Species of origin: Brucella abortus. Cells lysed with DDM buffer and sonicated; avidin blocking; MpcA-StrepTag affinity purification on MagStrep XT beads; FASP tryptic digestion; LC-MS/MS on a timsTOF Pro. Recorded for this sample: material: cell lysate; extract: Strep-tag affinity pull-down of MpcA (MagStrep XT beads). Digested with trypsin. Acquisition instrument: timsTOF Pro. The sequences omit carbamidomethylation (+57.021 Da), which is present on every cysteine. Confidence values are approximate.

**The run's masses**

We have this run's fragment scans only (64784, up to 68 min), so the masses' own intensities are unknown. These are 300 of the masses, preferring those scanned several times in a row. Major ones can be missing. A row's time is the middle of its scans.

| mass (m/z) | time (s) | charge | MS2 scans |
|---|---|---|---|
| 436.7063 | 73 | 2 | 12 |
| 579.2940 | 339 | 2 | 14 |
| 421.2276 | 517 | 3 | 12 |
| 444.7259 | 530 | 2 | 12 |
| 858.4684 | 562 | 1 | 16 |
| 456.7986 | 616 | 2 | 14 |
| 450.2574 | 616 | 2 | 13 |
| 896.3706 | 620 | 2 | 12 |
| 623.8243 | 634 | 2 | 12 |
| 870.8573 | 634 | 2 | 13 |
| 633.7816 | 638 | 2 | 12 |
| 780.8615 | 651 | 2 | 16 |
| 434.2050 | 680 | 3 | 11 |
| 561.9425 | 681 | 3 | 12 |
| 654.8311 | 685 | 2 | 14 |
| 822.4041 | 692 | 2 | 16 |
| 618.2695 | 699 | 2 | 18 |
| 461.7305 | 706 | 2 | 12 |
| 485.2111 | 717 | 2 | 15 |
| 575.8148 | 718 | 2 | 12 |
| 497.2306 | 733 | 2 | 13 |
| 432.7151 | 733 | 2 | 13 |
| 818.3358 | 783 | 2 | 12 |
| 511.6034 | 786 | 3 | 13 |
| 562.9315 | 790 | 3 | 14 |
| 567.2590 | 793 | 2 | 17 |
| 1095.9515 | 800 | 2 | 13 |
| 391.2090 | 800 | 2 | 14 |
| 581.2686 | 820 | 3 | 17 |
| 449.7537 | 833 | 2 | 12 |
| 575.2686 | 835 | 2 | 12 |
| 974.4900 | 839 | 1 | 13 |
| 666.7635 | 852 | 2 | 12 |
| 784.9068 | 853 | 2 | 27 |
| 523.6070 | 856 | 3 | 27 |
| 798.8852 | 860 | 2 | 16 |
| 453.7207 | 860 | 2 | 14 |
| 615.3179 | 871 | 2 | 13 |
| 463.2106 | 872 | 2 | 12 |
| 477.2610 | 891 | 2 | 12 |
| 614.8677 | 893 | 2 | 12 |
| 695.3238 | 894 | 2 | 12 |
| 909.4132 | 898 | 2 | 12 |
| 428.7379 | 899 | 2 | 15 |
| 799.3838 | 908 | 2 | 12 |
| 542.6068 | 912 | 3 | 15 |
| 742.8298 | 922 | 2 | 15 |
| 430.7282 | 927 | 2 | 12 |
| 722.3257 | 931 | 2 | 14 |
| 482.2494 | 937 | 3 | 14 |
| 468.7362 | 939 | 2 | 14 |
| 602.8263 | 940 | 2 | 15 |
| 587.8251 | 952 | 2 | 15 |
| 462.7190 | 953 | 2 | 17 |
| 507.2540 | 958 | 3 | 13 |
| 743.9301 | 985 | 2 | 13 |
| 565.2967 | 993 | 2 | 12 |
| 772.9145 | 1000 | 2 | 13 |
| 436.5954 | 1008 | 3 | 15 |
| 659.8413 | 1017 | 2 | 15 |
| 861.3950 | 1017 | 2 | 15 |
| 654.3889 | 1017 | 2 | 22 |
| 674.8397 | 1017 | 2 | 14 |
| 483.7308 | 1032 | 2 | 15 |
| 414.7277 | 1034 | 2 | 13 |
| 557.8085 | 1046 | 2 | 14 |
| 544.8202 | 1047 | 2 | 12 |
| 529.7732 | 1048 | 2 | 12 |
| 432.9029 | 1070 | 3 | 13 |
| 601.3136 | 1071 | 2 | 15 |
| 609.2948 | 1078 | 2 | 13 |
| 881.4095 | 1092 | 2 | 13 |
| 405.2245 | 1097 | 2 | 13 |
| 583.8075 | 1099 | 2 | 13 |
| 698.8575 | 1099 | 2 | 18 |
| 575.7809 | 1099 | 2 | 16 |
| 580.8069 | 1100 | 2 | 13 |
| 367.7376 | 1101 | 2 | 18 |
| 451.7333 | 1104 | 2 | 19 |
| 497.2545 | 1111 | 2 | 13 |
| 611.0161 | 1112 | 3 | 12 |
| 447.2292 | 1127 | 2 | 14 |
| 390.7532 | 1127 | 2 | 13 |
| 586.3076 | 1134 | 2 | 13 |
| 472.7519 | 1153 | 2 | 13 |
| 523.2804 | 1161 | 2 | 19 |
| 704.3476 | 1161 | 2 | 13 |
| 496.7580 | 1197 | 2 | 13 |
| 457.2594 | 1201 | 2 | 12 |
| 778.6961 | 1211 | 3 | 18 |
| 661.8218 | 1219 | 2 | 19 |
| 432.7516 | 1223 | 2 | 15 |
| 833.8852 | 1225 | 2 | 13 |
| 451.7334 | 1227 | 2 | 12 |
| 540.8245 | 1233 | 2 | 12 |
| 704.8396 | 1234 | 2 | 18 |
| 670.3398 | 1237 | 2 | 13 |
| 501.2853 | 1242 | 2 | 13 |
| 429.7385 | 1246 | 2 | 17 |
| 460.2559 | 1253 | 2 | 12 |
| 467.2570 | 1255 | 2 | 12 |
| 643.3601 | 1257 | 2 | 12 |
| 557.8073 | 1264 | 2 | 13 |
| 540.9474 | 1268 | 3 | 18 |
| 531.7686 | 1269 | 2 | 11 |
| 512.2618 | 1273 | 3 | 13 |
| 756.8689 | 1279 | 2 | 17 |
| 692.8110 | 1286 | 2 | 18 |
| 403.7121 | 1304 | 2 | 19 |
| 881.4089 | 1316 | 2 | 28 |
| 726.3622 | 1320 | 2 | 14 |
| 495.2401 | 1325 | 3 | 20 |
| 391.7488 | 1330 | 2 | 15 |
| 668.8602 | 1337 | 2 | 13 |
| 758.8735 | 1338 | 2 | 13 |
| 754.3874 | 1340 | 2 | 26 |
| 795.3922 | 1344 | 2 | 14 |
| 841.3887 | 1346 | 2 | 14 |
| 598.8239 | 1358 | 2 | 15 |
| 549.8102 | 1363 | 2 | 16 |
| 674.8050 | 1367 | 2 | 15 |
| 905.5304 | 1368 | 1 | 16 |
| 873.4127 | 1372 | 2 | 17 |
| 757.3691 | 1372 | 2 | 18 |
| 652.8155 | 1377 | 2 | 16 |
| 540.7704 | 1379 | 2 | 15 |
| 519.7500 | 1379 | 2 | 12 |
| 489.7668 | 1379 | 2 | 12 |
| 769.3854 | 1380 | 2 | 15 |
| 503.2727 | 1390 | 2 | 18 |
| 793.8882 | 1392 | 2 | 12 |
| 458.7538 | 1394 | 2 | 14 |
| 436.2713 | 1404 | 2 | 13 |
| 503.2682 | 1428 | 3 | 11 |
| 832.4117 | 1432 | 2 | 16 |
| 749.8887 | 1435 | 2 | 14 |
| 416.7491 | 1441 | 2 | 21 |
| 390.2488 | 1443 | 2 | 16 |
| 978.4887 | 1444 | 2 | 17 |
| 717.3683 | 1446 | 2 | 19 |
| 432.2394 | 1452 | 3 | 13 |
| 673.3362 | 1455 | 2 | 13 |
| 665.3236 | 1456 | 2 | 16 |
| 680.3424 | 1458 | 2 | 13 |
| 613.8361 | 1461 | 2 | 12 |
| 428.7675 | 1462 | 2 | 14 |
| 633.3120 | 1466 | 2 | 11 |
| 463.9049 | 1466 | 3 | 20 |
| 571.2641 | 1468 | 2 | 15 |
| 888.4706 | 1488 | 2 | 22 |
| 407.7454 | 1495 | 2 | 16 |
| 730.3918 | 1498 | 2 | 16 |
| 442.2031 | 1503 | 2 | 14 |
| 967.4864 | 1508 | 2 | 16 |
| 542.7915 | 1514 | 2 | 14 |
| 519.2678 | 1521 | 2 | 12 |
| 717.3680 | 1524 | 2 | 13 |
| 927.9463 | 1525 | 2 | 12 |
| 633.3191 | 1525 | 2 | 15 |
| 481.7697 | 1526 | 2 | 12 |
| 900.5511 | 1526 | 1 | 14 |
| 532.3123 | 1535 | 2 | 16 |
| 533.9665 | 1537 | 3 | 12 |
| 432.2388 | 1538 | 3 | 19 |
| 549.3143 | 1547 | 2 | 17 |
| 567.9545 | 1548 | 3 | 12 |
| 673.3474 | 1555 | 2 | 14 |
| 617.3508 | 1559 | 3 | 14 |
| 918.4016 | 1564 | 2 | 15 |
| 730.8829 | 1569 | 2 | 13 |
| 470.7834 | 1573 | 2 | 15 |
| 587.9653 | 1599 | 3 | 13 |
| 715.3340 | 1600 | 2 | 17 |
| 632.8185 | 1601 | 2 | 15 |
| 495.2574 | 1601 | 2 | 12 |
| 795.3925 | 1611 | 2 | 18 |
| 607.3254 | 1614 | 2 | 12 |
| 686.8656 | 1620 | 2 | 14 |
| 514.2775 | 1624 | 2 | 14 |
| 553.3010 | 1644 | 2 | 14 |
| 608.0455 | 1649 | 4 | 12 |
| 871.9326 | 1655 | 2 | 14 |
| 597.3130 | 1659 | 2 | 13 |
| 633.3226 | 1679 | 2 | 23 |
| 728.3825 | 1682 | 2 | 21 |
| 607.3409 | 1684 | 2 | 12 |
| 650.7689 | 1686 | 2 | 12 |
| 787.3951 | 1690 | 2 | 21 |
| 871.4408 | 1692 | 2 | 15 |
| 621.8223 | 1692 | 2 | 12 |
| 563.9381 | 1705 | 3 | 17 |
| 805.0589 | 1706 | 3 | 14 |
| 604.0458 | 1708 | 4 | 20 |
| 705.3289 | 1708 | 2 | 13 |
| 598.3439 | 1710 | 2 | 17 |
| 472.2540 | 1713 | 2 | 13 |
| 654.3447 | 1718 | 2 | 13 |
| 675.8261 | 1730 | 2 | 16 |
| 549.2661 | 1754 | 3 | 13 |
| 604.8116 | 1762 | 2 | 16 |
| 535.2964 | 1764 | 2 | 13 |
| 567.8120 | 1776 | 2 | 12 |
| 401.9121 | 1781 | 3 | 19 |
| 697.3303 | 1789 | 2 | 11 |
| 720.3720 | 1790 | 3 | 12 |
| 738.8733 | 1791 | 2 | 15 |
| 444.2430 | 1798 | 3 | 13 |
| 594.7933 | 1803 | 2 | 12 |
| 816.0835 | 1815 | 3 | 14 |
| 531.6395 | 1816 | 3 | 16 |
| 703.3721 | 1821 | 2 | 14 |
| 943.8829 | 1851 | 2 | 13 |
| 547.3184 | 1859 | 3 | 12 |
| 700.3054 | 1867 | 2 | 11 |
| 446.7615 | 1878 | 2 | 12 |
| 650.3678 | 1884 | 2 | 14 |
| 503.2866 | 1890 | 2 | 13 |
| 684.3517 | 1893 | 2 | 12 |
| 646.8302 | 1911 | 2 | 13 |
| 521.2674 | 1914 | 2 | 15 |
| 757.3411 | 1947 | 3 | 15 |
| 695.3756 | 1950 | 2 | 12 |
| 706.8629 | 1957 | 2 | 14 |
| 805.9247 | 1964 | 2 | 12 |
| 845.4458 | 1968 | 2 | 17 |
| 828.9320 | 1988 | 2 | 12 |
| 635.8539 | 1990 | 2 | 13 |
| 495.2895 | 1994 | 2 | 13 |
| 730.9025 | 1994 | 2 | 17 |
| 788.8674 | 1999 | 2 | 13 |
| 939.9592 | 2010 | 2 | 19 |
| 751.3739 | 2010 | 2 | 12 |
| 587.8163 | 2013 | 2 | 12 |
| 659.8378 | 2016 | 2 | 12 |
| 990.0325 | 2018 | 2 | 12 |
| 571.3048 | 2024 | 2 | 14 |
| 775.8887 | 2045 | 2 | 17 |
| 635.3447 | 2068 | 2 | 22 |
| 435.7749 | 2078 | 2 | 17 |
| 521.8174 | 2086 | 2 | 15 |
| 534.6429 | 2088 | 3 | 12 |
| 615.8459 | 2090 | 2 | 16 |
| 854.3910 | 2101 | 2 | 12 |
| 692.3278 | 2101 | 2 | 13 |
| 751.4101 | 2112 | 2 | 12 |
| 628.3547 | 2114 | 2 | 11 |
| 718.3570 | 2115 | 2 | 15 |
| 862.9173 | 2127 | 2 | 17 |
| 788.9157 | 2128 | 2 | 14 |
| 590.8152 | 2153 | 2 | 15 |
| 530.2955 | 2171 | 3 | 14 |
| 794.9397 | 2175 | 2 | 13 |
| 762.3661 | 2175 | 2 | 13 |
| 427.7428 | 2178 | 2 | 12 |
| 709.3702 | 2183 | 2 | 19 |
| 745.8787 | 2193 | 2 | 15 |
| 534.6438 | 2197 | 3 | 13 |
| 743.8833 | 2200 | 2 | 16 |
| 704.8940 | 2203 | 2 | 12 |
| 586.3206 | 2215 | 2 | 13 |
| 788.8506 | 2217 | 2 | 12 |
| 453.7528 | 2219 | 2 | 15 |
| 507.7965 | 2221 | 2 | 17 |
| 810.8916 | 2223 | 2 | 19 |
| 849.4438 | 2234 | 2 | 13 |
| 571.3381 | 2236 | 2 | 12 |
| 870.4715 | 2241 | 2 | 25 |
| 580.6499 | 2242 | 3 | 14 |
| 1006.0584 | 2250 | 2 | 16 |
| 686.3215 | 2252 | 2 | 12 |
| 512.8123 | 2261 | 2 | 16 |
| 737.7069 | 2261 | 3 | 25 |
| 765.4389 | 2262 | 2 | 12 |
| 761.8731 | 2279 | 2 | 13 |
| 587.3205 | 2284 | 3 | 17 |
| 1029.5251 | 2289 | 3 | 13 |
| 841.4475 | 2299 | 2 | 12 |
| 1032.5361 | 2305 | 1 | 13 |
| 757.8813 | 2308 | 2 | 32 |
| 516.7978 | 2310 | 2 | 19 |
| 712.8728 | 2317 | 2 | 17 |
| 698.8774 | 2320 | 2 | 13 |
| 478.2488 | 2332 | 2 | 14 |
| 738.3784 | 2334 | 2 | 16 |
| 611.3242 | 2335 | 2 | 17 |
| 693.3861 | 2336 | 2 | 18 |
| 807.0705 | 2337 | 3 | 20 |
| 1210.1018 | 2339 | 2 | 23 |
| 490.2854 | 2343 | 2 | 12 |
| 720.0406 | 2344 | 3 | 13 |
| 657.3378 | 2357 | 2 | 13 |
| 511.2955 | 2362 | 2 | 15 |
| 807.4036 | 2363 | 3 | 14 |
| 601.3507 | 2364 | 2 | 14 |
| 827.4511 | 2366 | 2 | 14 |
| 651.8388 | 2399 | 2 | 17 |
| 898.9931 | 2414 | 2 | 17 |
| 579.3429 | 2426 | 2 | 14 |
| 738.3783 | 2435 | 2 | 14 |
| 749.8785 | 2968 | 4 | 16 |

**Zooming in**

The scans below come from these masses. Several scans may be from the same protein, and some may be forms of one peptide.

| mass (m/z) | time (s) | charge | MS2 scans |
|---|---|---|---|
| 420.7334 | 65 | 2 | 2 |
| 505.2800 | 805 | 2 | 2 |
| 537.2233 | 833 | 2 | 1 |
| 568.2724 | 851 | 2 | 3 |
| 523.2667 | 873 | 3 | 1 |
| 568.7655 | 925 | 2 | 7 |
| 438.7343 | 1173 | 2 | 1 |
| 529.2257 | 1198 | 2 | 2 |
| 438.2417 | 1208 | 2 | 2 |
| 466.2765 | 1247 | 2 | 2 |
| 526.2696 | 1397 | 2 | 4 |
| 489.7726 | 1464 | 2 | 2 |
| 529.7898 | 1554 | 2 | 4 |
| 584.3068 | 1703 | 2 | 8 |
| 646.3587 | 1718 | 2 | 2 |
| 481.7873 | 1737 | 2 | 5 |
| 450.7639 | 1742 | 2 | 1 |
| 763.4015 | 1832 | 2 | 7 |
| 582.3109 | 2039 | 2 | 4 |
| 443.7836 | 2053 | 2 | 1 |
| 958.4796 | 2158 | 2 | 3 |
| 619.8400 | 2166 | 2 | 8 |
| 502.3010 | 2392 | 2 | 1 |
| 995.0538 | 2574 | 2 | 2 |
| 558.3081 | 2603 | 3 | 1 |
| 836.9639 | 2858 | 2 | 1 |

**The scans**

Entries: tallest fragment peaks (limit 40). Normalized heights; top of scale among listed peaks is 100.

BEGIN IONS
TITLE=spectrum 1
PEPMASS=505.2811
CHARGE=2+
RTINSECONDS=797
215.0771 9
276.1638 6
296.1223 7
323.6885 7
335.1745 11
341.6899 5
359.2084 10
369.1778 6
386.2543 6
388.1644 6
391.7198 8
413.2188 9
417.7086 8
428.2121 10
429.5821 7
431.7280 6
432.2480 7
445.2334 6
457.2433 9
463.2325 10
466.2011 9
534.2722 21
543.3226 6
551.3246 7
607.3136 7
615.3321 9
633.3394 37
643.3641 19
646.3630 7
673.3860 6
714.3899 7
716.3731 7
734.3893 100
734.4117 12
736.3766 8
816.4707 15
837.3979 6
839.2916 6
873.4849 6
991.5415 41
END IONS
Peptide call: FKTVAQGMK (confidence 99%)
Source protein: Leu/Ile/Val-binding protein homolog 4 (BruAb2_0024, Q57A58)
Peak annotations: 335.1745: y3, 463.2325: y4, 534.2722: y5, 633.3394: y6, 734.3893: y7, 716.3731: y7-H2O, 359.2084: b3-H2O, 714.3899: b7-H2O, 388.1644: AQGM internal

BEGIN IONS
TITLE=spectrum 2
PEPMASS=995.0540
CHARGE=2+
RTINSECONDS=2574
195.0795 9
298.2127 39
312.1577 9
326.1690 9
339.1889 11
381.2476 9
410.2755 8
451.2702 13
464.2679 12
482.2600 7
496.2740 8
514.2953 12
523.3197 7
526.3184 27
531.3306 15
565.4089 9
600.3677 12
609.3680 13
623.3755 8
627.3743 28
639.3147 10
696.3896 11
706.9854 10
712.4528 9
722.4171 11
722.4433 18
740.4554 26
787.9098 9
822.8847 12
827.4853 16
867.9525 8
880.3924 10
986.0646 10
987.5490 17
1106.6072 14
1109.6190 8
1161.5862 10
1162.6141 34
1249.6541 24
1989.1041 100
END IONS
Peptide call: IALVETLSGPQASTGLLYR (confidence 90%)
Source protein: Leu/Ile/Val-binding protein homolog 4 (BruAb2_0024, Q57A58)
Peak annotations: 451.2702: y3, 722.4171: y6, 1162.6141: y11, 1249.6541: y12, 298.2127: b3, 526.3184: b5, 627.3743: b6, 740.4554: b7, 827.4853: b8, 1109.6190: b11, 787.9098: y15-H2O 2+, 609.3680: b6-H2O, 722.4433: b7-H2O, 986.0646: prec-H2O 2+, 1989.1041: prec

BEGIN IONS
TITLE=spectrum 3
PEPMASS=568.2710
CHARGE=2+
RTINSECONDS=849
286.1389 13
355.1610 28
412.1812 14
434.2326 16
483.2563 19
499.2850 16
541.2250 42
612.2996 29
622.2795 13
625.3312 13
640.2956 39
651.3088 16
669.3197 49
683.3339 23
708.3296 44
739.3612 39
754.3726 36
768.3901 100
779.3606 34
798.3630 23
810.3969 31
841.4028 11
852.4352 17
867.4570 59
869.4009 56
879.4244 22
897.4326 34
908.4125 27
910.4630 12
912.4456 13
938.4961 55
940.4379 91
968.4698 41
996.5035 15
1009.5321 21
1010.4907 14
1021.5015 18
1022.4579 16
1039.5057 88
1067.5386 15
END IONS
Peptide call: INEAGGFNGEK (confidence 90%)
Source protein: Leu/Ile/Val-binding protein homolog 4 (BruAb2_0024, Q57A58)
Peak annotations: 651.3088: y6, 708.3296: y7, 779.3606: y8, 908.4125: y9, 1022.4579: y10

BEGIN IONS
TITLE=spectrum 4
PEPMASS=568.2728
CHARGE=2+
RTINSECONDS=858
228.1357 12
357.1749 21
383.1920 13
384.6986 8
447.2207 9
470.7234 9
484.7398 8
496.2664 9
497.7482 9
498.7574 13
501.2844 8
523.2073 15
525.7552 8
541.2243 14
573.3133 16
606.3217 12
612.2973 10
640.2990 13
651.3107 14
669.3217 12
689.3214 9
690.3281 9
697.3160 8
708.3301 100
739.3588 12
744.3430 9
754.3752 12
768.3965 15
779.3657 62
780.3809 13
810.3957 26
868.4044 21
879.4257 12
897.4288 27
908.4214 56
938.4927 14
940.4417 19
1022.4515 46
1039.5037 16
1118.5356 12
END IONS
Same precursor as scan 3 and at about the same time. The peaks in common include scan 3's y6, y7, y8, y9 and y10.
Peptide call: INEAGGFNGEK (confidence 99%)
Source protein: Leu/Ile/Val-binding protein homolog 4 (BruAb2_0024, Q57A58)
Peak annotations: 447.2207: y4, 651.3107: y6, 708.3301: y7, 779.3657: y8, 908.4214: y9, 1022.4515: y10, 228.1357: b2, 357.1749: b3, 689.3214: b7, 690.3281: y7-H2O

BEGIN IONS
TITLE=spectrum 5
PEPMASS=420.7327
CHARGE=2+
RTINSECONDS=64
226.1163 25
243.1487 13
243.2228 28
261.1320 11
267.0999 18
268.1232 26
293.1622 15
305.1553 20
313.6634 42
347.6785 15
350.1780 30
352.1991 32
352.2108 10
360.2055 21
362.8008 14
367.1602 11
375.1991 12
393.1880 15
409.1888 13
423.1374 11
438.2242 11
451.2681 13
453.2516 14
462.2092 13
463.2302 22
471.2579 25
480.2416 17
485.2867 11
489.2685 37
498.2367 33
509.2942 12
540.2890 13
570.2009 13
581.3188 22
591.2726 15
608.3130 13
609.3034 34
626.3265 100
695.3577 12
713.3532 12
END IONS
Peptide call: TLHEVNK (confidence 70%) or something else (confidence 30%)
Source protein: Leu/Ile/Val-binding protein homolog 4 (BruAb2_0024, Q57A58), if the peptide is right
Peak annotations: 489.2685: y4, 626.3265: y5, 313.6634: y5 2+, 352.1991: b3, 347.6785: b6 2+, 471.2579: y4-H2O, 608.3130: y5-H2O, 609.3034: y5-NH3, 305.1553: y5-NH3 2+, 463.2302: b4-H2O

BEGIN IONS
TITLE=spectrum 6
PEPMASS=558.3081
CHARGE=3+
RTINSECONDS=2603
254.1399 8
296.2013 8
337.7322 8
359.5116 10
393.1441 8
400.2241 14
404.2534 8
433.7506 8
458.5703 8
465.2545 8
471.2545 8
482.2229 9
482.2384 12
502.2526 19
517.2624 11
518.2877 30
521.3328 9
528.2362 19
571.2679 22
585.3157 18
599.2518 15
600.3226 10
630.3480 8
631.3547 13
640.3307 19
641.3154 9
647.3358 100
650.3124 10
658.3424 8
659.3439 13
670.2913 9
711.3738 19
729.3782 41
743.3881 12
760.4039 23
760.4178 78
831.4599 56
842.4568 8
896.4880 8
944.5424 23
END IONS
Peptide call: INTTDIALAIENASVK (confidence 90%)
Source protein: Leu/Ile/Val-binding protein homolog 4 (BruAb2_0024, Q57A58)
Peak annotations: 404.2534: y4, 518.2877: y5, 647.3358: y6, 760.4178: y7, 831.4599: y8, 944.5424: y9, 658.3424: b6, 729.3782: b7, 842.4568: b8, 743.3881: y7-NH3, 528.2362: b5-NH3, 640.3307: b6-H2O, 641.3154: b6-NH3, 711.3738: b7-H2O, 896.4880: b9-NH3, 630.3480: a6

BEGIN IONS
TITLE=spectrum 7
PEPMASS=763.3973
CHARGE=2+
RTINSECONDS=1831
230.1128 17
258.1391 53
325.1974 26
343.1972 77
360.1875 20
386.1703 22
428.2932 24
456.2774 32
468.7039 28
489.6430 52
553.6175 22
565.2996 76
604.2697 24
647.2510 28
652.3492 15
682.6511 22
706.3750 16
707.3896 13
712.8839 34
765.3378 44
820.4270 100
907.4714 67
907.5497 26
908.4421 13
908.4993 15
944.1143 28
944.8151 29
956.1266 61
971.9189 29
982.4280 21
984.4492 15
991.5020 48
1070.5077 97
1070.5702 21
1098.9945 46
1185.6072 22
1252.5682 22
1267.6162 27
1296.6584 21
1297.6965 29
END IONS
Peptide call: TQILYSPASPYSAK (confidence 90%)
Source protein: Glutathione S-transferase family protein (BruAb1_0721, Q57E38)
Peak annotations: 565.2996: y5, 820.4270: y8, 1070.5077: y10, 1296.6584: y12, 712.8839: y13 2+, 230.1128: b2, 343.1972: b3, 456.2774: b4, 706.3750: b6

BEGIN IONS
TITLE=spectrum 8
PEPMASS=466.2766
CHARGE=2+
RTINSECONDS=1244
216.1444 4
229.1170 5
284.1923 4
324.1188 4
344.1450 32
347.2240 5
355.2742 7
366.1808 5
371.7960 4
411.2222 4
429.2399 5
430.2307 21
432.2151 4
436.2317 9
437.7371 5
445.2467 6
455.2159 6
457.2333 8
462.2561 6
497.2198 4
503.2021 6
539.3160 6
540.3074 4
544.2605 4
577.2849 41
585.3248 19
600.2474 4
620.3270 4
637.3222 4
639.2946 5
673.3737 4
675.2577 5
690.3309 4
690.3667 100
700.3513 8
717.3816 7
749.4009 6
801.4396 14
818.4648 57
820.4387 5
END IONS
Peptide call: LKLDDISK (confidence 99%)
Source protein: Chromosomal replication initiator protein DnaA (dnaA, Q57G10)
Peak annotations: 347.2240: y3, 462.2561: y4, 577.2849: y5, 690.3667: y6, 818.4648: y7, 355.2742: b3, 585.3248: b5, 801.4396: y7-NH3, 229.1170: LD internal, 344.1450: LDD internal, 457.2333: LDDI internal

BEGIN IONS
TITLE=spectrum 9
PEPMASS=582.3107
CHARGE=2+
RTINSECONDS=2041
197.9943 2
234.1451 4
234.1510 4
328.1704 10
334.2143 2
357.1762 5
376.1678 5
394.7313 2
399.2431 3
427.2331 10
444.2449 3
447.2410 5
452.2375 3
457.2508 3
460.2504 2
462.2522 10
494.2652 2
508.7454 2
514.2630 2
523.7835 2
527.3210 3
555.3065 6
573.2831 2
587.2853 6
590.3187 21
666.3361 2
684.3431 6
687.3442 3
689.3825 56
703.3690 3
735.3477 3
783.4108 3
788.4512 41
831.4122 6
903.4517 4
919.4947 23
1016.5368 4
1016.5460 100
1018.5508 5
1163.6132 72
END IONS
Peptide call: FPMVVQEVSK (confidence 99%)
Source protein: Leu/Ile/Val-binding protein homolog 4 (BruAb2_0024, Q57A58)
Peak annotations: 234.1451: y2, 462.2522: y4, 590.3187: y5, 689.3825: y6, 788.4512: y7, 394.7313: y7 2+, 919.4947: y8, 460.2504: y8 2+, 1016.5460: y9, 376.1678: b3, 831.4122: b7, 444.2449: y4-H2O, 573.2831: y5-NH3, 1163.6132: prec, 328.1704: PMV internal, 357.1762: VQE internal, 684.3431: PMVVQE internal

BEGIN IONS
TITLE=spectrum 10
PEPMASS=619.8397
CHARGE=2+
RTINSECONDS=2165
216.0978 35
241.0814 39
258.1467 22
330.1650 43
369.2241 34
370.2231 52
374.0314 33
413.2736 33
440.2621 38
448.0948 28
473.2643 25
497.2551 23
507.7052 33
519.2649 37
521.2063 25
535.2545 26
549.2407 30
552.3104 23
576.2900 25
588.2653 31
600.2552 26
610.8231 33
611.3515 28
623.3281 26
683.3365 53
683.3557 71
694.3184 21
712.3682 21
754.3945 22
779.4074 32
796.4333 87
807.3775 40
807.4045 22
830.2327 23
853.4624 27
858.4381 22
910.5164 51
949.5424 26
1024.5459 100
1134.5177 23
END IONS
Peptide call: TLDLLNEAPPR (confidence 99%)
Source protein: Glutathione S-transferase family protein (BruAb1_0721, Q57E38)
Peak annotations: 369.2241: y3, 440.2621: y4, 683.3557: y6, 796.4333: y7, 1024.5459: y9, 330.1650: b3, 779.4074: y7-NH3

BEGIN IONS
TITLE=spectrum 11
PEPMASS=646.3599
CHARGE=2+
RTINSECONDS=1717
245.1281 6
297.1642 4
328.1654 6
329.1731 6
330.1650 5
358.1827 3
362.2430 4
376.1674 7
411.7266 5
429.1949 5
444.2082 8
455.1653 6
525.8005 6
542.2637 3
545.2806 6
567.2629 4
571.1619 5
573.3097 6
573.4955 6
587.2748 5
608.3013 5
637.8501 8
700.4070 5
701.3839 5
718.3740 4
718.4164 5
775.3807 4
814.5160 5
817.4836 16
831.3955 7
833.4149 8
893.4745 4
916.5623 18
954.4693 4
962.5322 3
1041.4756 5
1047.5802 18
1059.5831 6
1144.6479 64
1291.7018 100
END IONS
Relative to scan 9, the neutral mass is about 128.10 Da heavier. Shared peaks include scan 9's b3 and b7. Moved by the same mass: that scan's y2 to 362.2430 (y3 here), y5 to 718.4164 (y6 here), y6 to 817.4836 (y7 here), y7 to 916.5623 (y8 here), y8 to 1047.5802 (y9 here).
Peptide call: FPMVVQEVSKK (confidence 99%)
Source protein: Leu/Ile/Val-binding protein homolog 4 (BruAb2_0024, Q57A58)
Peak annotations: 362.2430: y3, 718.4164: y6, 817.4836: y7, 916.5623: y8, 1047.5802: y9, 1144.6479: y10, 245.1281: b2, 376.1674: b3, 831.3955: b7, 573.3097: b10 2+, 700.4070: y6-H2O, 701.3839: y6-NH3, 637.8501: prec-NH3 2+

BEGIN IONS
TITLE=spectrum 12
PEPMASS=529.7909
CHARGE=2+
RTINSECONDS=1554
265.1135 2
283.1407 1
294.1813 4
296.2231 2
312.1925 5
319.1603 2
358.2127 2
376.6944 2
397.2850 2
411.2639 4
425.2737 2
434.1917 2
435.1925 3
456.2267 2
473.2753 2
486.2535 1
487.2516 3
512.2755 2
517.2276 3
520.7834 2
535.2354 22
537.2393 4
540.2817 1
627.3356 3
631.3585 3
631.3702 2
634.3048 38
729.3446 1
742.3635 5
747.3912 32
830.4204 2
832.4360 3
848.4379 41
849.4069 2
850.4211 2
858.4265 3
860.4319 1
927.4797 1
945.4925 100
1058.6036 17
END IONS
Peptide call: IPTLVTDDGK (confidence 99%)
Source protein: Glutathione S-transferase family protein (BruAb1_0721, Q57E38)
Peak annotations: 319.1603: y3, 434.1917: y4, 535.2354: y5, 634.3048: y6, 747.3912: y7, 848.4379: y8, 945.4925: y9, 312.1925: b3, 425.2737: b4, 517.2276: y5-H2O, 830.4204: y8-H2O, 927.4797: y9-H2O, 294.1813: b3-H2O, 397.2850: a4, 520.7834: prec-H2O 2+, 411.2639: PTLV internal, 627.3356: PTLVTD internal

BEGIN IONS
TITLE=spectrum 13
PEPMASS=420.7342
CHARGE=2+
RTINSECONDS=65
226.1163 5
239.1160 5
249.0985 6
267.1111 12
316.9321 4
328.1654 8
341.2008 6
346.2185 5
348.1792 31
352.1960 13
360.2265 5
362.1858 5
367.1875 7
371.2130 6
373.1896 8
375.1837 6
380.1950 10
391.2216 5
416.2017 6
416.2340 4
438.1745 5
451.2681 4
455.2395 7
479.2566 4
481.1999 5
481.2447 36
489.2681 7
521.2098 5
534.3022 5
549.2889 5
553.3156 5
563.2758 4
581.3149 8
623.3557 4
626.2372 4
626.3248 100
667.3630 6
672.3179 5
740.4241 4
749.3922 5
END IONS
Peptide call: TLHEVNK (confidence 90%)
Source protein: Leu/Ile/Val-binding protein homolog 4 (BruAb2_0024, Q57A58)
Peak annotations: 360.2265: y3, 489.2681: y4, 626.3248: y5, 352.1960: b3, 481.2447: b4, 239.1160: HE-CO internal, 249.0985: HE-H2O internal, 267.1111: HE internal, 362.1858: LHE-H2O internal, 380.1950: LHE internal

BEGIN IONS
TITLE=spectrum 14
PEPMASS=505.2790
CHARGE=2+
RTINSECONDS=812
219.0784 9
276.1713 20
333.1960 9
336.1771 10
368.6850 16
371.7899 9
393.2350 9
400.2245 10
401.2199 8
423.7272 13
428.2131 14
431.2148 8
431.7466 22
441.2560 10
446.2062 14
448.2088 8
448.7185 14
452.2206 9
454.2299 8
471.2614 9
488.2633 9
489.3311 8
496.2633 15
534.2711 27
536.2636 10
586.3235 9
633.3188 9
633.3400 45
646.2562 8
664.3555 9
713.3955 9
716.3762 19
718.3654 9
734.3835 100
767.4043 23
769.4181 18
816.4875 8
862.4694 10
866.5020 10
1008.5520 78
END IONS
The same precursor as scan 1 and at about the same time. The peaks in common include scan 1's y5, y6 and y7.
Peptide call: FKTVAQGMK (confidence 99%)
Source protein: Leu/Ile/Val-binding protein homolog 4 (BruAb2_0024, Q57A58)
Peak annotations: 534.2711: y5, 633.3400: y6, 734.3835: y7, 431.7466: y8 2+, 276.1713: b2, 446.2062: y4-NH3, 716.3762: y7-H2O

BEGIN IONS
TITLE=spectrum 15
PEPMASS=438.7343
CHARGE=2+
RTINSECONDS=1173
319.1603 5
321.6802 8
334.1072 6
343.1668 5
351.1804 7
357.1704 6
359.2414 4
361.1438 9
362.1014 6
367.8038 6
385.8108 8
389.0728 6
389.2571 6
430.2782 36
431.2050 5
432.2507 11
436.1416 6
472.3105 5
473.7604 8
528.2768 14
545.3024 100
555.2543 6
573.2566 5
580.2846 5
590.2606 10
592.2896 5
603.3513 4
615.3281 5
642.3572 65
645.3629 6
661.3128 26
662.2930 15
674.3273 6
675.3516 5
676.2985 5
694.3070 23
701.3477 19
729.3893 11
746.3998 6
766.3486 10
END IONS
Peptide call: FSPN(deam)AAIR (confidence 99%)
Source protein: Leu/Ile/Val-binding protein homolog 4 (BruAb2_0024, Q57A58)
Peak annotations: 359.2414: y3, 430.2782: y4, 545.3024: y5, 642.3572: y6, 321.6802: y6 2+, 729.3893: y7, 528.2768: y5-NH3

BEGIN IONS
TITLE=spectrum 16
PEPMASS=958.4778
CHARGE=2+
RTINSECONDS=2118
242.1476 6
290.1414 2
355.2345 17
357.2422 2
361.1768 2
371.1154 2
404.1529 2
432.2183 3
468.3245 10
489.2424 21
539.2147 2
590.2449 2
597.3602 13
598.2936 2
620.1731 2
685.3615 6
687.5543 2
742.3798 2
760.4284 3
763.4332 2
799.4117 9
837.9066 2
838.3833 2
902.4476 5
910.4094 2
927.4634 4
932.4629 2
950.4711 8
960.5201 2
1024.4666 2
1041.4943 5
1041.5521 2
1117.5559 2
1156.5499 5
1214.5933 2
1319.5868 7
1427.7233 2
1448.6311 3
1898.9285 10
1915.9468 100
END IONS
Peptide call: IQILEYDNQGGPVGAADR (confidence 99%)
Source protein: Leu/Ile/Val-binding protein homolog 4 (BruAb2_0024, Q57A58)
Peak annotations: 290.1414: y2, 361.1768: y3, 432.2183: y4, 489.2424: y5, 685.3615: y7, 742.3798: y8, 799.4117: y9, 927.4634: y10, 1041.4943: y11, 1156.5499: y12, 1319.5868: y13, 1448.6311: y14, 837.9066: y16 2+, 242.1476: b2, 355.2345: b3, 468.3245: b4, 597.3602: b5, 760.4284: b6, 1117.5559: b9, 1427.7233: b13, 1024.4666: y11-NH3, 1915.9468: prec

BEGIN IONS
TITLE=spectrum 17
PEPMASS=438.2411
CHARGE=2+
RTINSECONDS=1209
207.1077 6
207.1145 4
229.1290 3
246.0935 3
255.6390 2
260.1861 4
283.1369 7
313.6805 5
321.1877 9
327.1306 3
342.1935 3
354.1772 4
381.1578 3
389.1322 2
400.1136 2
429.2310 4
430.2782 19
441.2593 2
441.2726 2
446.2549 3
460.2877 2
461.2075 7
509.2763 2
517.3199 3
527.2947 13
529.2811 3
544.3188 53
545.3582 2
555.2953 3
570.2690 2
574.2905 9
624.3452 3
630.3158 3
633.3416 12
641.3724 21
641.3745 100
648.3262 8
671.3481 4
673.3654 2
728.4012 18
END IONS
Relative to scan 15, the neutral mass is about 0.99 Da lighter. Shared peaks include that scan's y4. Moved by the same mass, divided by the ion's charge: scan 15's y5 to 544.3188, y6 to 641.3724, y6 2+ to 321.1877, y7 to 728.4012.
Peptide call: FSPNAAIR (confidence 99%)
Source protein: Leu/Ile/Val-binding protein homolog 4 (BruAb2_0024, Q57A58)
Peak annotations: 430.2782: y4, 544.3188: y5, 641.3724: y6, 321.1877: y6 2+, 728.4012: y7, 527.2947: y5-NH3, 624.3452: y6-NH3, 570.2690: b6-H2O, 207.1145: a2, 429.2310: prec-H2O 2+, 283.1369: PNA internal, 354.1772: PNAA internal

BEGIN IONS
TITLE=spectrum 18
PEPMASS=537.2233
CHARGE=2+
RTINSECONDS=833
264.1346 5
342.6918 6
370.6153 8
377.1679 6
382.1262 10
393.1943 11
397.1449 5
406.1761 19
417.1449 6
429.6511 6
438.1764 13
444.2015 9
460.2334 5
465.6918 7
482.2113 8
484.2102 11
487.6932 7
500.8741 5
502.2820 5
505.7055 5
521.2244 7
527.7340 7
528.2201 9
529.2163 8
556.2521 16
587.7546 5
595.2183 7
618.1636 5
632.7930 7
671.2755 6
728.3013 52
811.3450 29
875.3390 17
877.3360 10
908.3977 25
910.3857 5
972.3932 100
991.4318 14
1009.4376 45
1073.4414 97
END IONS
Peptide call: TPM(ox)GDYSMR (confidence 99%)
Source protein: Leu/Ile/Val-binding protein homolog 4 (BruAb2_0024, Q57A58)
Peak annotations: 393.1943: y3, 556.2521: y4, 671.2755: y5, 728.3013: y6, 875.3390: y7, 438.1764: y7 2+, 972.3932: y8, 811.3450: y7-CH4SO, 406.1761: y7-CH4SO 2+, 908.3977: y8-CH4SO, 528.2201: prec-H2O 2+, 1073.4414: prec, 417.1449: PM(ox)GD internal

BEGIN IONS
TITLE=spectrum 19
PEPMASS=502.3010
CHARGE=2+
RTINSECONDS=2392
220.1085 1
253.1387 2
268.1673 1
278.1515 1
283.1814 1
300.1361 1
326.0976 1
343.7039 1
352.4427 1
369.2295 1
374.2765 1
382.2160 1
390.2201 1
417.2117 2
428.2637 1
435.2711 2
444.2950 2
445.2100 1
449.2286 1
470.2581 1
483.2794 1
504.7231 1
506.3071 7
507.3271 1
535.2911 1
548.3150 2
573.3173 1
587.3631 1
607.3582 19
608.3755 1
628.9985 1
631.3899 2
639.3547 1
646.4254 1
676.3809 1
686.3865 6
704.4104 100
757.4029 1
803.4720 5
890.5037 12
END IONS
Peptide call: LSVPTAFLR (confidence 99%)
Source protein: Chromosomal replication initiator protein DnaA (dnaA, Q57G10)
Peak annotations: 435.2711: y3, 506.3071: y4, 607.3582: y5, 704.4104: y6, 803.4720: y7, 890.5037: y8, 686.3865: y6-H2O, 343.7039: y6-H2O 2+, 417.2117: PTAF internal

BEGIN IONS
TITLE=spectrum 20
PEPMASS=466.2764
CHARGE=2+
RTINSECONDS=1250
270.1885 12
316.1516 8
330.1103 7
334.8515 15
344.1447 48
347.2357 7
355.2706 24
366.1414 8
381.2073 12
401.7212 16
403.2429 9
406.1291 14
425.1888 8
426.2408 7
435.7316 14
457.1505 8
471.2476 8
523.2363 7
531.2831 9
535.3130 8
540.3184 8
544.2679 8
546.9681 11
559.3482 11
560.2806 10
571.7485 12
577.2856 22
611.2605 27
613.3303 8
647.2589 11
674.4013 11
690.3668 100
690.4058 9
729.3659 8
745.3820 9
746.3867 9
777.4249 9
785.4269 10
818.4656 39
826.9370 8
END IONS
The same precursor as scan 8 and at about the same time. Recurring here: scan 8's b3, y5, y6 and y7.
Peptide call: LKLDDISK (confidence 99%)
Source protein: Chromosomal replication initiator protein DnaA (dnaA, Q57G10)
Peak annotations: 347.2357: y3, 577.2856: y5, 690.3668: y6, 818.4656: y7, 355.2706: b3, 316.1516: DIS internal, 344.1447: LDD internal

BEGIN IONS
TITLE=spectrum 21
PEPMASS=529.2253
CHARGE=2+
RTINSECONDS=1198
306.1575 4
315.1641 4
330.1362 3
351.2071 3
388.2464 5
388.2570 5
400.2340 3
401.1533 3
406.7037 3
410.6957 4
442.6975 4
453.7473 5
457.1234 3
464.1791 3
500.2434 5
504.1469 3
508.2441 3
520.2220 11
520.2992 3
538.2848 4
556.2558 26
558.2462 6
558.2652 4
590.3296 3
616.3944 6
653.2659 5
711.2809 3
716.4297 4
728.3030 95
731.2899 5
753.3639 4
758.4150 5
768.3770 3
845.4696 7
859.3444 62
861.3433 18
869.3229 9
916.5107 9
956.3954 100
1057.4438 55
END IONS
Compared with scan 18, the neutral mass is about 16.00 Da lighter. Recurring here: scan 18's y4 and y6. Shifted by that mass: scan 18's y7 to 859.3444, y8 to 956.3954.
Peptide call: TPMGDYSMR (confidence 99%)
Source protein: Leu/Ile/Val-binding protein homolog 4 (BruAb2_0024, Q57A58)
Peak annotations: 306.1575: y2, 556.2558: y4, 728.3030: y6, 859.3444: y7, 956.3954: y8, 653.2659: y5-H2O, 711.2809: y6-NH3, 520.2220: prec-H2O 2+, 1057.4438: prec
Further peaks fit a co-eluting peptide: AAAETNIALGK/2 at m/z 529.80, with 388.2570: y4, 716.4297: y7, 845.4696: y8, 916.5107: y9

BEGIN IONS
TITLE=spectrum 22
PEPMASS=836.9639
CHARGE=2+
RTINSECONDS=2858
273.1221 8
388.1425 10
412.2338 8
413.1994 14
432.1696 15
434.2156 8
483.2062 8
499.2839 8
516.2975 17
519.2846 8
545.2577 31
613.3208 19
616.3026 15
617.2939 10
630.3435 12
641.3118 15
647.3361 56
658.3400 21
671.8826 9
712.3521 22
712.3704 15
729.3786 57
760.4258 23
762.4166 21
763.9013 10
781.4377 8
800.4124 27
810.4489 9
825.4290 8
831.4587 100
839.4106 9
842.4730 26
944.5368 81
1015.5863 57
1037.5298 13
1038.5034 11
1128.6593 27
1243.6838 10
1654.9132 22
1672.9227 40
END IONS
The same neutral mass as scan 6, in a different charge state, but 4 min later. The peaks in common include that scan's b6, b7, b8, y6, y7, y8 and y9.
Peptide call: INTTDIALAIENASVK (confidence 90%)
Source protein: Leu/Ile/Val-binding protein homolog 4 (BruAb2_0024, Q57A58)
Peak annotations: 647.3361: y6, 760.4258: y7, 831.4587: y8, 944.5368: y9, 1015.5863: y10, 1128.6593: y11, 1243.6838: y12, 545.2577: b5, 658.3400: b6, 729.3786: b7, 842.4730: b8, 499.2839: y10-H2O 2+, 413.1994: b4-NH3, 641.3118: b6-NH3, 712.3521: b7-NH3, 825.4290: b8-NH3, 630.3435: a6, 1672.9227: prec, 273.1221: NAS internal, 432.1696: NTTD internal

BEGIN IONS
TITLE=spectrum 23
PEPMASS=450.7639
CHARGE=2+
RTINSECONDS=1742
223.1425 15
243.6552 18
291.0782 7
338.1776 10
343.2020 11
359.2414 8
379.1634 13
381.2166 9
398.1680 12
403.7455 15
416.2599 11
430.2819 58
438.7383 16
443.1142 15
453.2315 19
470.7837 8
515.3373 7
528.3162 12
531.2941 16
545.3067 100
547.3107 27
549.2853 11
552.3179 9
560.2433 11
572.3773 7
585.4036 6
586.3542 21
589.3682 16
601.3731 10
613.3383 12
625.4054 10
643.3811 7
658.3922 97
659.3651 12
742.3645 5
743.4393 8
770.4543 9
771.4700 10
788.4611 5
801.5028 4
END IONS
Peptide call: ELIDAAIR (confidence 99%)
Source protein: HTH-type transcriptional regulator BetI (betI, Q57EH9)
Peak annotations: 359.2414: y3, 430.2819: y4, 545.3067: y5, 658.3922: y6, 771.4700: y7, 453.2315: b4-H2O

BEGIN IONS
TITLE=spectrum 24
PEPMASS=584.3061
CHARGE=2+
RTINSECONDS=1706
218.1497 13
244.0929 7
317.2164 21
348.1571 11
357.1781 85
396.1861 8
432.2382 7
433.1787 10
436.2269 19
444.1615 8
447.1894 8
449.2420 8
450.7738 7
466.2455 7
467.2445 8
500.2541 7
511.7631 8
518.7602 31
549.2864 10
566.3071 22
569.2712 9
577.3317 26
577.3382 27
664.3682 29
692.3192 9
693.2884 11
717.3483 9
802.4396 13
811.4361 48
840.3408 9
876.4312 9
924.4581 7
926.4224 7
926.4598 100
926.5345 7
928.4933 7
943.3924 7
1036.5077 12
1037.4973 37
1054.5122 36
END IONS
Peptide call: IQDFSPYVAK (confidence 99%)
Source protein: Leu/Ile/Val-binding protein homolog 4 (BruAb2_0024, Q57A58)
Peak annotations: 218.1497: y2, 317.2164: y3, 577.3317: y5, 664.3682: y6, 811.4361: y7, 926.4598: y8, 1054.5122: y9, 357.1781: b3, 1036.5077: y9-H2O, 1037.4973: y9-NH3, 518.7602: y9-H2O 2+, 244.0929: QD internal, 348.1571: SPY internal, 447.1894: DFSP internal

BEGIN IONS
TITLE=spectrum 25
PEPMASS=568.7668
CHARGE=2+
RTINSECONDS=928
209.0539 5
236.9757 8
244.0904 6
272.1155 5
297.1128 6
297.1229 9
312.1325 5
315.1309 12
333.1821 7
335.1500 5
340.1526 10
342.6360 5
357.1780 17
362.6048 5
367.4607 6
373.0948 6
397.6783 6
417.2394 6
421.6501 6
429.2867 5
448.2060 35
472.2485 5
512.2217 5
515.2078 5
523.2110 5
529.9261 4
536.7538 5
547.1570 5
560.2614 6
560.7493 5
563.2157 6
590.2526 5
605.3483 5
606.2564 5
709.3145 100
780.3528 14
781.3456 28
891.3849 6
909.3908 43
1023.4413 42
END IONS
Compared with scan 4, the neutral mass is about 0.99 Da heavier. Shared peaks include that scan's b3. Moved by the same mass: scan 4's y4 to 448.2060, y7 to 709.3145, y8 to 780.3528, y9 to 909.3908, y10 to 1023.4413.
Peptide call: INEAGGFN(deam)GEK (confidence 98%)
Source protein: Leu/Ile/Val-binding protein homolog 4 (BruAb2_0024, Q57A58)
Peak annotations: 333.1821: y3, 448.2060: y4, 709.3145: y7, 780.3528: y8, 909.3908: y9, 1023.4413: y10, 512.2217: y10 2+, 357.1780: b3, 891.3849: y9-H2O, 340.1526: b3-NH3, 560.2614: prec-NH3 2+, 315.1309: NEA internal

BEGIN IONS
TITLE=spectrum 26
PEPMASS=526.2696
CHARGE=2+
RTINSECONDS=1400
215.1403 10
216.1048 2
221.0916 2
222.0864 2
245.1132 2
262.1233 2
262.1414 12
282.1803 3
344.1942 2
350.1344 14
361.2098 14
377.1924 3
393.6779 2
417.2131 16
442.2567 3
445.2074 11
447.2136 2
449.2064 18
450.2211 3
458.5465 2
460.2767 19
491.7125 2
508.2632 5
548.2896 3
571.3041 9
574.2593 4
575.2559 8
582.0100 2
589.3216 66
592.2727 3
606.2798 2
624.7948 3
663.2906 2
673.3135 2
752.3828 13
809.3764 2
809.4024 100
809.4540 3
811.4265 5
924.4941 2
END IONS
Peptide call: EIGYEVVDK (confidence 99%)
Source protein: Leu/Ile/Val-binding protein homolog 4 (BruAb2_0024, Q57A58)
Peak annotations: 262.1414: y2, 361.2098: y3, 460.2767: y4, 589.3216: y5, 752.3828: y6, 809.4024: y7, 592.2727: b5, 245.1132: y2-NH3, 571.3041: y5-H2O, 445.2074: b4-H2O, 574.2593: b5-H2O, 673.3135: b6-H2O, 215.1403: a2, 221.0916: GY internal, 350.1344: GYE internal, 449.2064: GYEV internal

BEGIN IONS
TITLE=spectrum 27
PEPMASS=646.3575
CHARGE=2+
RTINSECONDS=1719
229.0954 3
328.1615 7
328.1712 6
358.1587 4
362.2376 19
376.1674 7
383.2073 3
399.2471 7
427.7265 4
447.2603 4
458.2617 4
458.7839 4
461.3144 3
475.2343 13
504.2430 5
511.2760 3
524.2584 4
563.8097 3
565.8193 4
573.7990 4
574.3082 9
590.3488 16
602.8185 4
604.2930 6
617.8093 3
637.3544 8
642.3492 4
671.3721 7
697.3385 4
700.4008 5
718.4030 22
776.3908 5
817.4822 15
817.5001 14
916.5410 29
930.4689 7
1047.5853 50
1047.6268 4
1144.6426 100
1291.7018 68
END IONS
The same precursor as scan 11 and at about the same time. Shared peaks include that scan's b3, y3, y6, y7, y8, y9 and y10.
Peptide call: FPMVVQEVSKK (confidence 99%)
Source protein: Leu/Ile/Val-binding protein homolog 4 (BruAb2_0024, Q57A58)
Peak annotations: 362.2376: y3, 461.3144: y4, 590.3488: y5, 718.4030: y6, 817.4822: y7, 916.5410: y8, 458.7839: y8 2+, 1047.5853: y9, 1144.6426: y10, 376.1674: b3, 475.2343: b4, 574.3082: b5, 930.4689: b8, 700.4008: y6-H2O, 563.8097: y10-H2O 2+, 358.1587: b3-H2O, 637.3544: prec-H2O 2+, 1291.7018: prec

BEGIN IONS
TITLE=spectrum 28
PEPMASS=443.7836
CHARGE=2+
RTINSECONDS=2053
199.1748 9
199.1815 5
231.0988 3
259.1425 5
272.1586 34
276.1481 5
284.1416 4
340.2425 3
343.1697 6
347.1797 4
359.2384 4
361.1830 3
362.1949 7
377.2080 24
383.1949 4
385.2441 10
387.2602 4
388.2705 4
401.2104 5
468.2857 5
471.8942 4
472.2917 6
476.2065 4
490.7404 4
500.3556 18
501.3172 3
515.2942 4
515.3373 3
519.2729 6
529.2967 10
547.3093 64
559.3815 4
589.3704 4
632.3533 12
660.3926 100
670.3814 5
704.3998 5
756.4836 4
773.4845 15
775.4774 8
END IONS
Peptide call: LLIGLTEK (confidence 99%)
Source protein: Uncharacterized protein (BruAb1_0510, Q57EN3)
Peak annotations: 377.2080: y3, 547.3093: y5, 660.3926: y6, 773.4845: y7, 529.2967: y5-H2O, 199.1815: a2, 231.0988: TE internal, 272.1586: GLT internal, 385.2441: IGLT internal

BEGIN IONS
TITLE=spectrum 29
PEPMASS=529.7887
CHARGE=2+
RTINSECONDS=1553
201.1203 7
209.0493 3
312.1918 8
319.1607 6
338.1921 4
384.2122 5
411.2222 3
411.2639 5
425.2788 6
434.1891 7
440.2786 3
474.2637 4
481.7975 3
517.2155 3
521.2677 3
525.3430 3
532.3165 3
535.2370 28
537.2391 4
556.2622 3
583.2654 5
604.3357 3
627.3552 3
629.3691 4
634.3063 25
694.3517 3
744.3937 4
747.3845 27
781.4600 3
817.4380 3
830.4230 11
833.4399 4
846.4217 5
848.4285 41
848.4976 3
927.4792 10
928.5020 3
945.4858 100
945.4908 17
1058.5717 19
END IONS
The same precursor as scan 12 and at about the same time. The peaks in common include that scan's b4, y3, y4, y5, y6, y7, y8 and y9.
Peptide call: IPTLVTDDGK (confidence 99%)
Source protein: Glutathione S-transferase family protein (BruAb1_0721, Q57E38)
Peak annotations: 319.1607: y3, 434.1891: y4, 535.2370: y5, 634.3063: y6, 747.3845: y7, 848.4285: y8, 945.4908: y9, 312.1918: b3, 425.2788: b4, 830.4230: y8-H2O, 927.4792: y9-H2O, 1058.5717: prec, 411.2639: PTLV internal

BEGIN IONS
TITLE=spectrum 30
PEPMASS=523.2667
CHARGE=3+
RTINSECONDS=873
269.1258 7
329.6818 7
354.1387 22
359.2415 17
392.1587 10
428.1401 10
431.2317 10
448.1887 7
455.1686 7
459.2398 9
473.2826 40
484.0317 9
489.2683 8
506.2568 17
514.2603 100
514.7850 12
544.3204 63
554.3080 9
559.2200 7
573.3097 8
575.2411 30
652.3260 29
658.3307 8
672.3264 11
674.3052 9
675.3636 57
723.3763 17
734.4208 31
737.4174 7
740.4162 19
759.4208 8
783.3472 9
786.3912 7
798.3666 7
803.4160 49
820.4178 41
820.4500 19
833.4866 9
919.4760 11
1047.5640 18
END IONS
Peptide call: (ac)-TQILYSPASPYSAK (confidence 60%) or something else (confidence 40%)
Source protein: Glutathione S-transferase family protein (BruAb1_0721, Q57E38), if the peptide is right
Peak annotations: 652.3260: y6, 723.3763: y7, 820.4178: y8
Further peaks fit a co-eluting peptide: QNQMANAIR/2 at m/z 523.27, with 359.2415: y3, 473.2826: y4, 544.3204: y5, 675.3636: y6, 803.4160: y7

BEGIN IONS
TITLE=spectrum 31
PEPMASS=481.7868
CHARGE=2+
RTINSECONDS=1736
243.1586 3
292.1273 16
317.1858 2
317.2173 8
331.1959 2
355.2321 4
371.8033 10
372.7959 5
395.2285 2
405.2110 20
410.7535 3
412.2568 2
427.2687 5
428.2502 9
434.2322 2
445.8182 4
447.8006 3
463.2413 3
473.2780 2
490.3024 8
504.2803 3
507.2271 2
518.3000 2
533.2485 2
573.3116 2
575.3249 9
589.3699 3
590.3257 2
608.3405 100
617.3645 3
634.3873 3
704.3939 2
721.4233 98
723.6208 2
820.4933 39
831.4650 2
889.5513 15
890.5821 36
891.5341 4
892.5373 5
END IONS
Peptide call: AAVLYQLGK (confidence 99%)
Source protein: Leu/Ile/Val-binding protein homolog 4 (BruAb2_0024, Q57A58)
Peak annotations: 317.2173: y3, 608.3405: y5, 721.4233: y6, 820.4933: y7, 410.7535: y7 2+, 891.5341: y8, 355.2321: b4, 518.3000: b5, 427.2687: y4-H2O, 428.2502: y4-NH3, 704.3939: y6-NH3, 490.3024: a5, 473.2780: prec-NH3 2+, 292.1273: YQ internal, 405.2110: LYQ internal, 504.2803: VLYQ internal

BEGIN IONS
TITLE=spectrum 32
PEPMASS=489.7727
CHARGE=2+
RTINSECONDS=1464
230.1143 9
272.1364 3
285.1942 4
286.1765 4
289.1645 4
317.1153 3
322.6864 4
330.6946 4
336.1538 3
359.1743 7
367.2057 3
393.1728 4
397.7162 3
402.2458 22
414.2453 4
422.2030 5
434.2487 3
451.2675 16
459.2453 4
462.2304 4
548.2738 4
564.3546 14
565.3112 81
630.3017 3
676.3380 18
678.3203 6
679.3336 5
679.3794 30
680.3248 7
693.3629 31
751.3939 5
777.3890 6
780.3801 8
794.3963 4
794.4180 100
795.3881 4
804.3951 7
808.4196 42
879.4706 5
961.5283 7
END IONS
Peptide call: AITQYLNR (confidence 99%)
Source protein: Glutathione S-transferase family protein (BruAb1_0721, Q57E38)
Peak annotations: 289.1645: y2, 402.2458: y3, 565.3112: y4, 693.3629: y5, 794.4180: y6, 397.7162: y6 2+, 286.1765: b3, 272.1364: y2-NH3, 548.2738: y4-NH3, 676.3380: y5-NH3, 777.3890: y6-NH3, 230.1143: TQ internal
Further peaks fit a co-eluting peptide: TAEDILYR/2 at m/z 490.76, with 451.2675: y3, 564.3546: y4, 679.3794: y5, 808.4196: y6

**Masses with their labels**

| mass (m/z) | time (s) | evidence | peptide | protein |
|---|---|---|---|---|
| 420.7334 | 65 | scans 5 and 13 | TLHEVNK | BruAb2_0024 |
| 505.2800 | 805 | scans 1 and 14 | FKTVAQGMK | BruAb2_0024 |
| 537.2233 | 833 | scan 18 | TPM(ox)GDYSMR | BruAb2_0024 |
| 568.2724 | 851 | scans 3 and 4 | INEAGGFNGEK | BruAb2_0024 |
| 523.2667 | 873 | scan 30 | (ac)-TQILYSPASPYSAK (uncertain) | Glutathione S-transferase family protein (Q57E38), if the peptide is right |
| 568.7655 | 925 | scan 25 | INEAGGFN(deam)GEK | BruAb2_0024 |
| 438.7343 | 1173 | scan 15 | FSPN(deam)AAIR | BruAb2_0024 |
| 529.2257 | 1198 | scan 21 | TPMGDYSMR | BruAb2_0024 |
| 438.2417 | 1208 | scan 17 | FSPNAAIR | BruAb2_0024 |
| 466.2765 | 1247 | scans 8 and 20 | LKLDDISK | dnaA |
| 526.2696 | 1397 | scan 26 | EIGYEVVDK | BruAb2_0024 |
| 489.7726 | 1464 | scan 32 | AITQYLNR | Glutathione S-transferase family protein (Q57E38) |
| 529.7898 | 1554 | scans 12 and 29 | IPTLVTDDGK | Glutathione S-transferase family protein (Q57E38) |
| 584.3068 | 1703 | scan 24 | IQDFSPYVAK | BruAb2_0024 |
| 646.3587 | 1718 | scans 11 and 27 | FPMVVQEVSKK | BruAb2_0024 |
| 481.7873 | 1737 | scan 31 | AAVLYQLGK | BruAb2_0024 |
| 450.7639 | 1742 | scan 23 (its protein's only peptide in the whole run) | ELIDAAIR | betI (rests on one peptide) |
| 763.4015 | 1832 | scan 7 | TQILYSPASPYSAK | Glutathione S-transferase family protein (Q57E38) |
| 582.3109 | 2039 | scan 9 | FPMVVQEVSK | BruAb2_0024 |
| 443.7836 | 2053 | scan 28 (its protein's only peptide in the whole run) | LLIGLTEK | Uncharacterized protein (Q57EN3) (rests on one peptide) |
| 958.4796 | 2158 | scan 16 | IQILEYDNQGGPVGAADR | BruAb2_0024 |
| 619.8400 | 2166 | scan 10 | TLDLLNEAPPR | Glutathione S-transferase family protein (Q57E38) |
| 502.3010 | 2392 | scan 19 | LSVPTAFLR | dnaA |
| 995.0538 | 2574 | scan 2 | IALVETLSGPQASTGLLYR | BruAb2_0024 |
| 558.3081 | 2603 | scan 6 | INTTDIALAIENASVK | BruAb2_0024 |
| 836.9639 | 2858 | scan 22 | INTTDIALAIENASVK | BruAb2_0024 |

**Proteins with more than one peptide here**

- Scans 1, 2, 3, 4, 6, 9, 11, 13, 14, 15, 16, 17, 18, 21, 22, 24, 25, 26, 27 and 31: 13 peptides of Leu/Ile/Val-binding protein homolog 4 (BruAb2_0024, Q57A58). These scans cover residues 31-87, 151-167, 199-224, 337-361 and 369-379 of its 416 residues. Scan 5 may belong here too.
- Scans 7, 10, 12, 29 and 32: 4 peptides of Glutathione S-transferase family protein (BruAb1_0721, Q57E38). These scans cover residues 2-15, 50-59, 66-73 and 134-144 of its 199 residues. Scan 30 may belong here too.
- Scans 8, 19 and 20: 2 peptides of Chromosomal replication initiator protein DnaA (dnaA, Q57G10). These scans cover residues 35-42 and 47-55 of its 496 residues.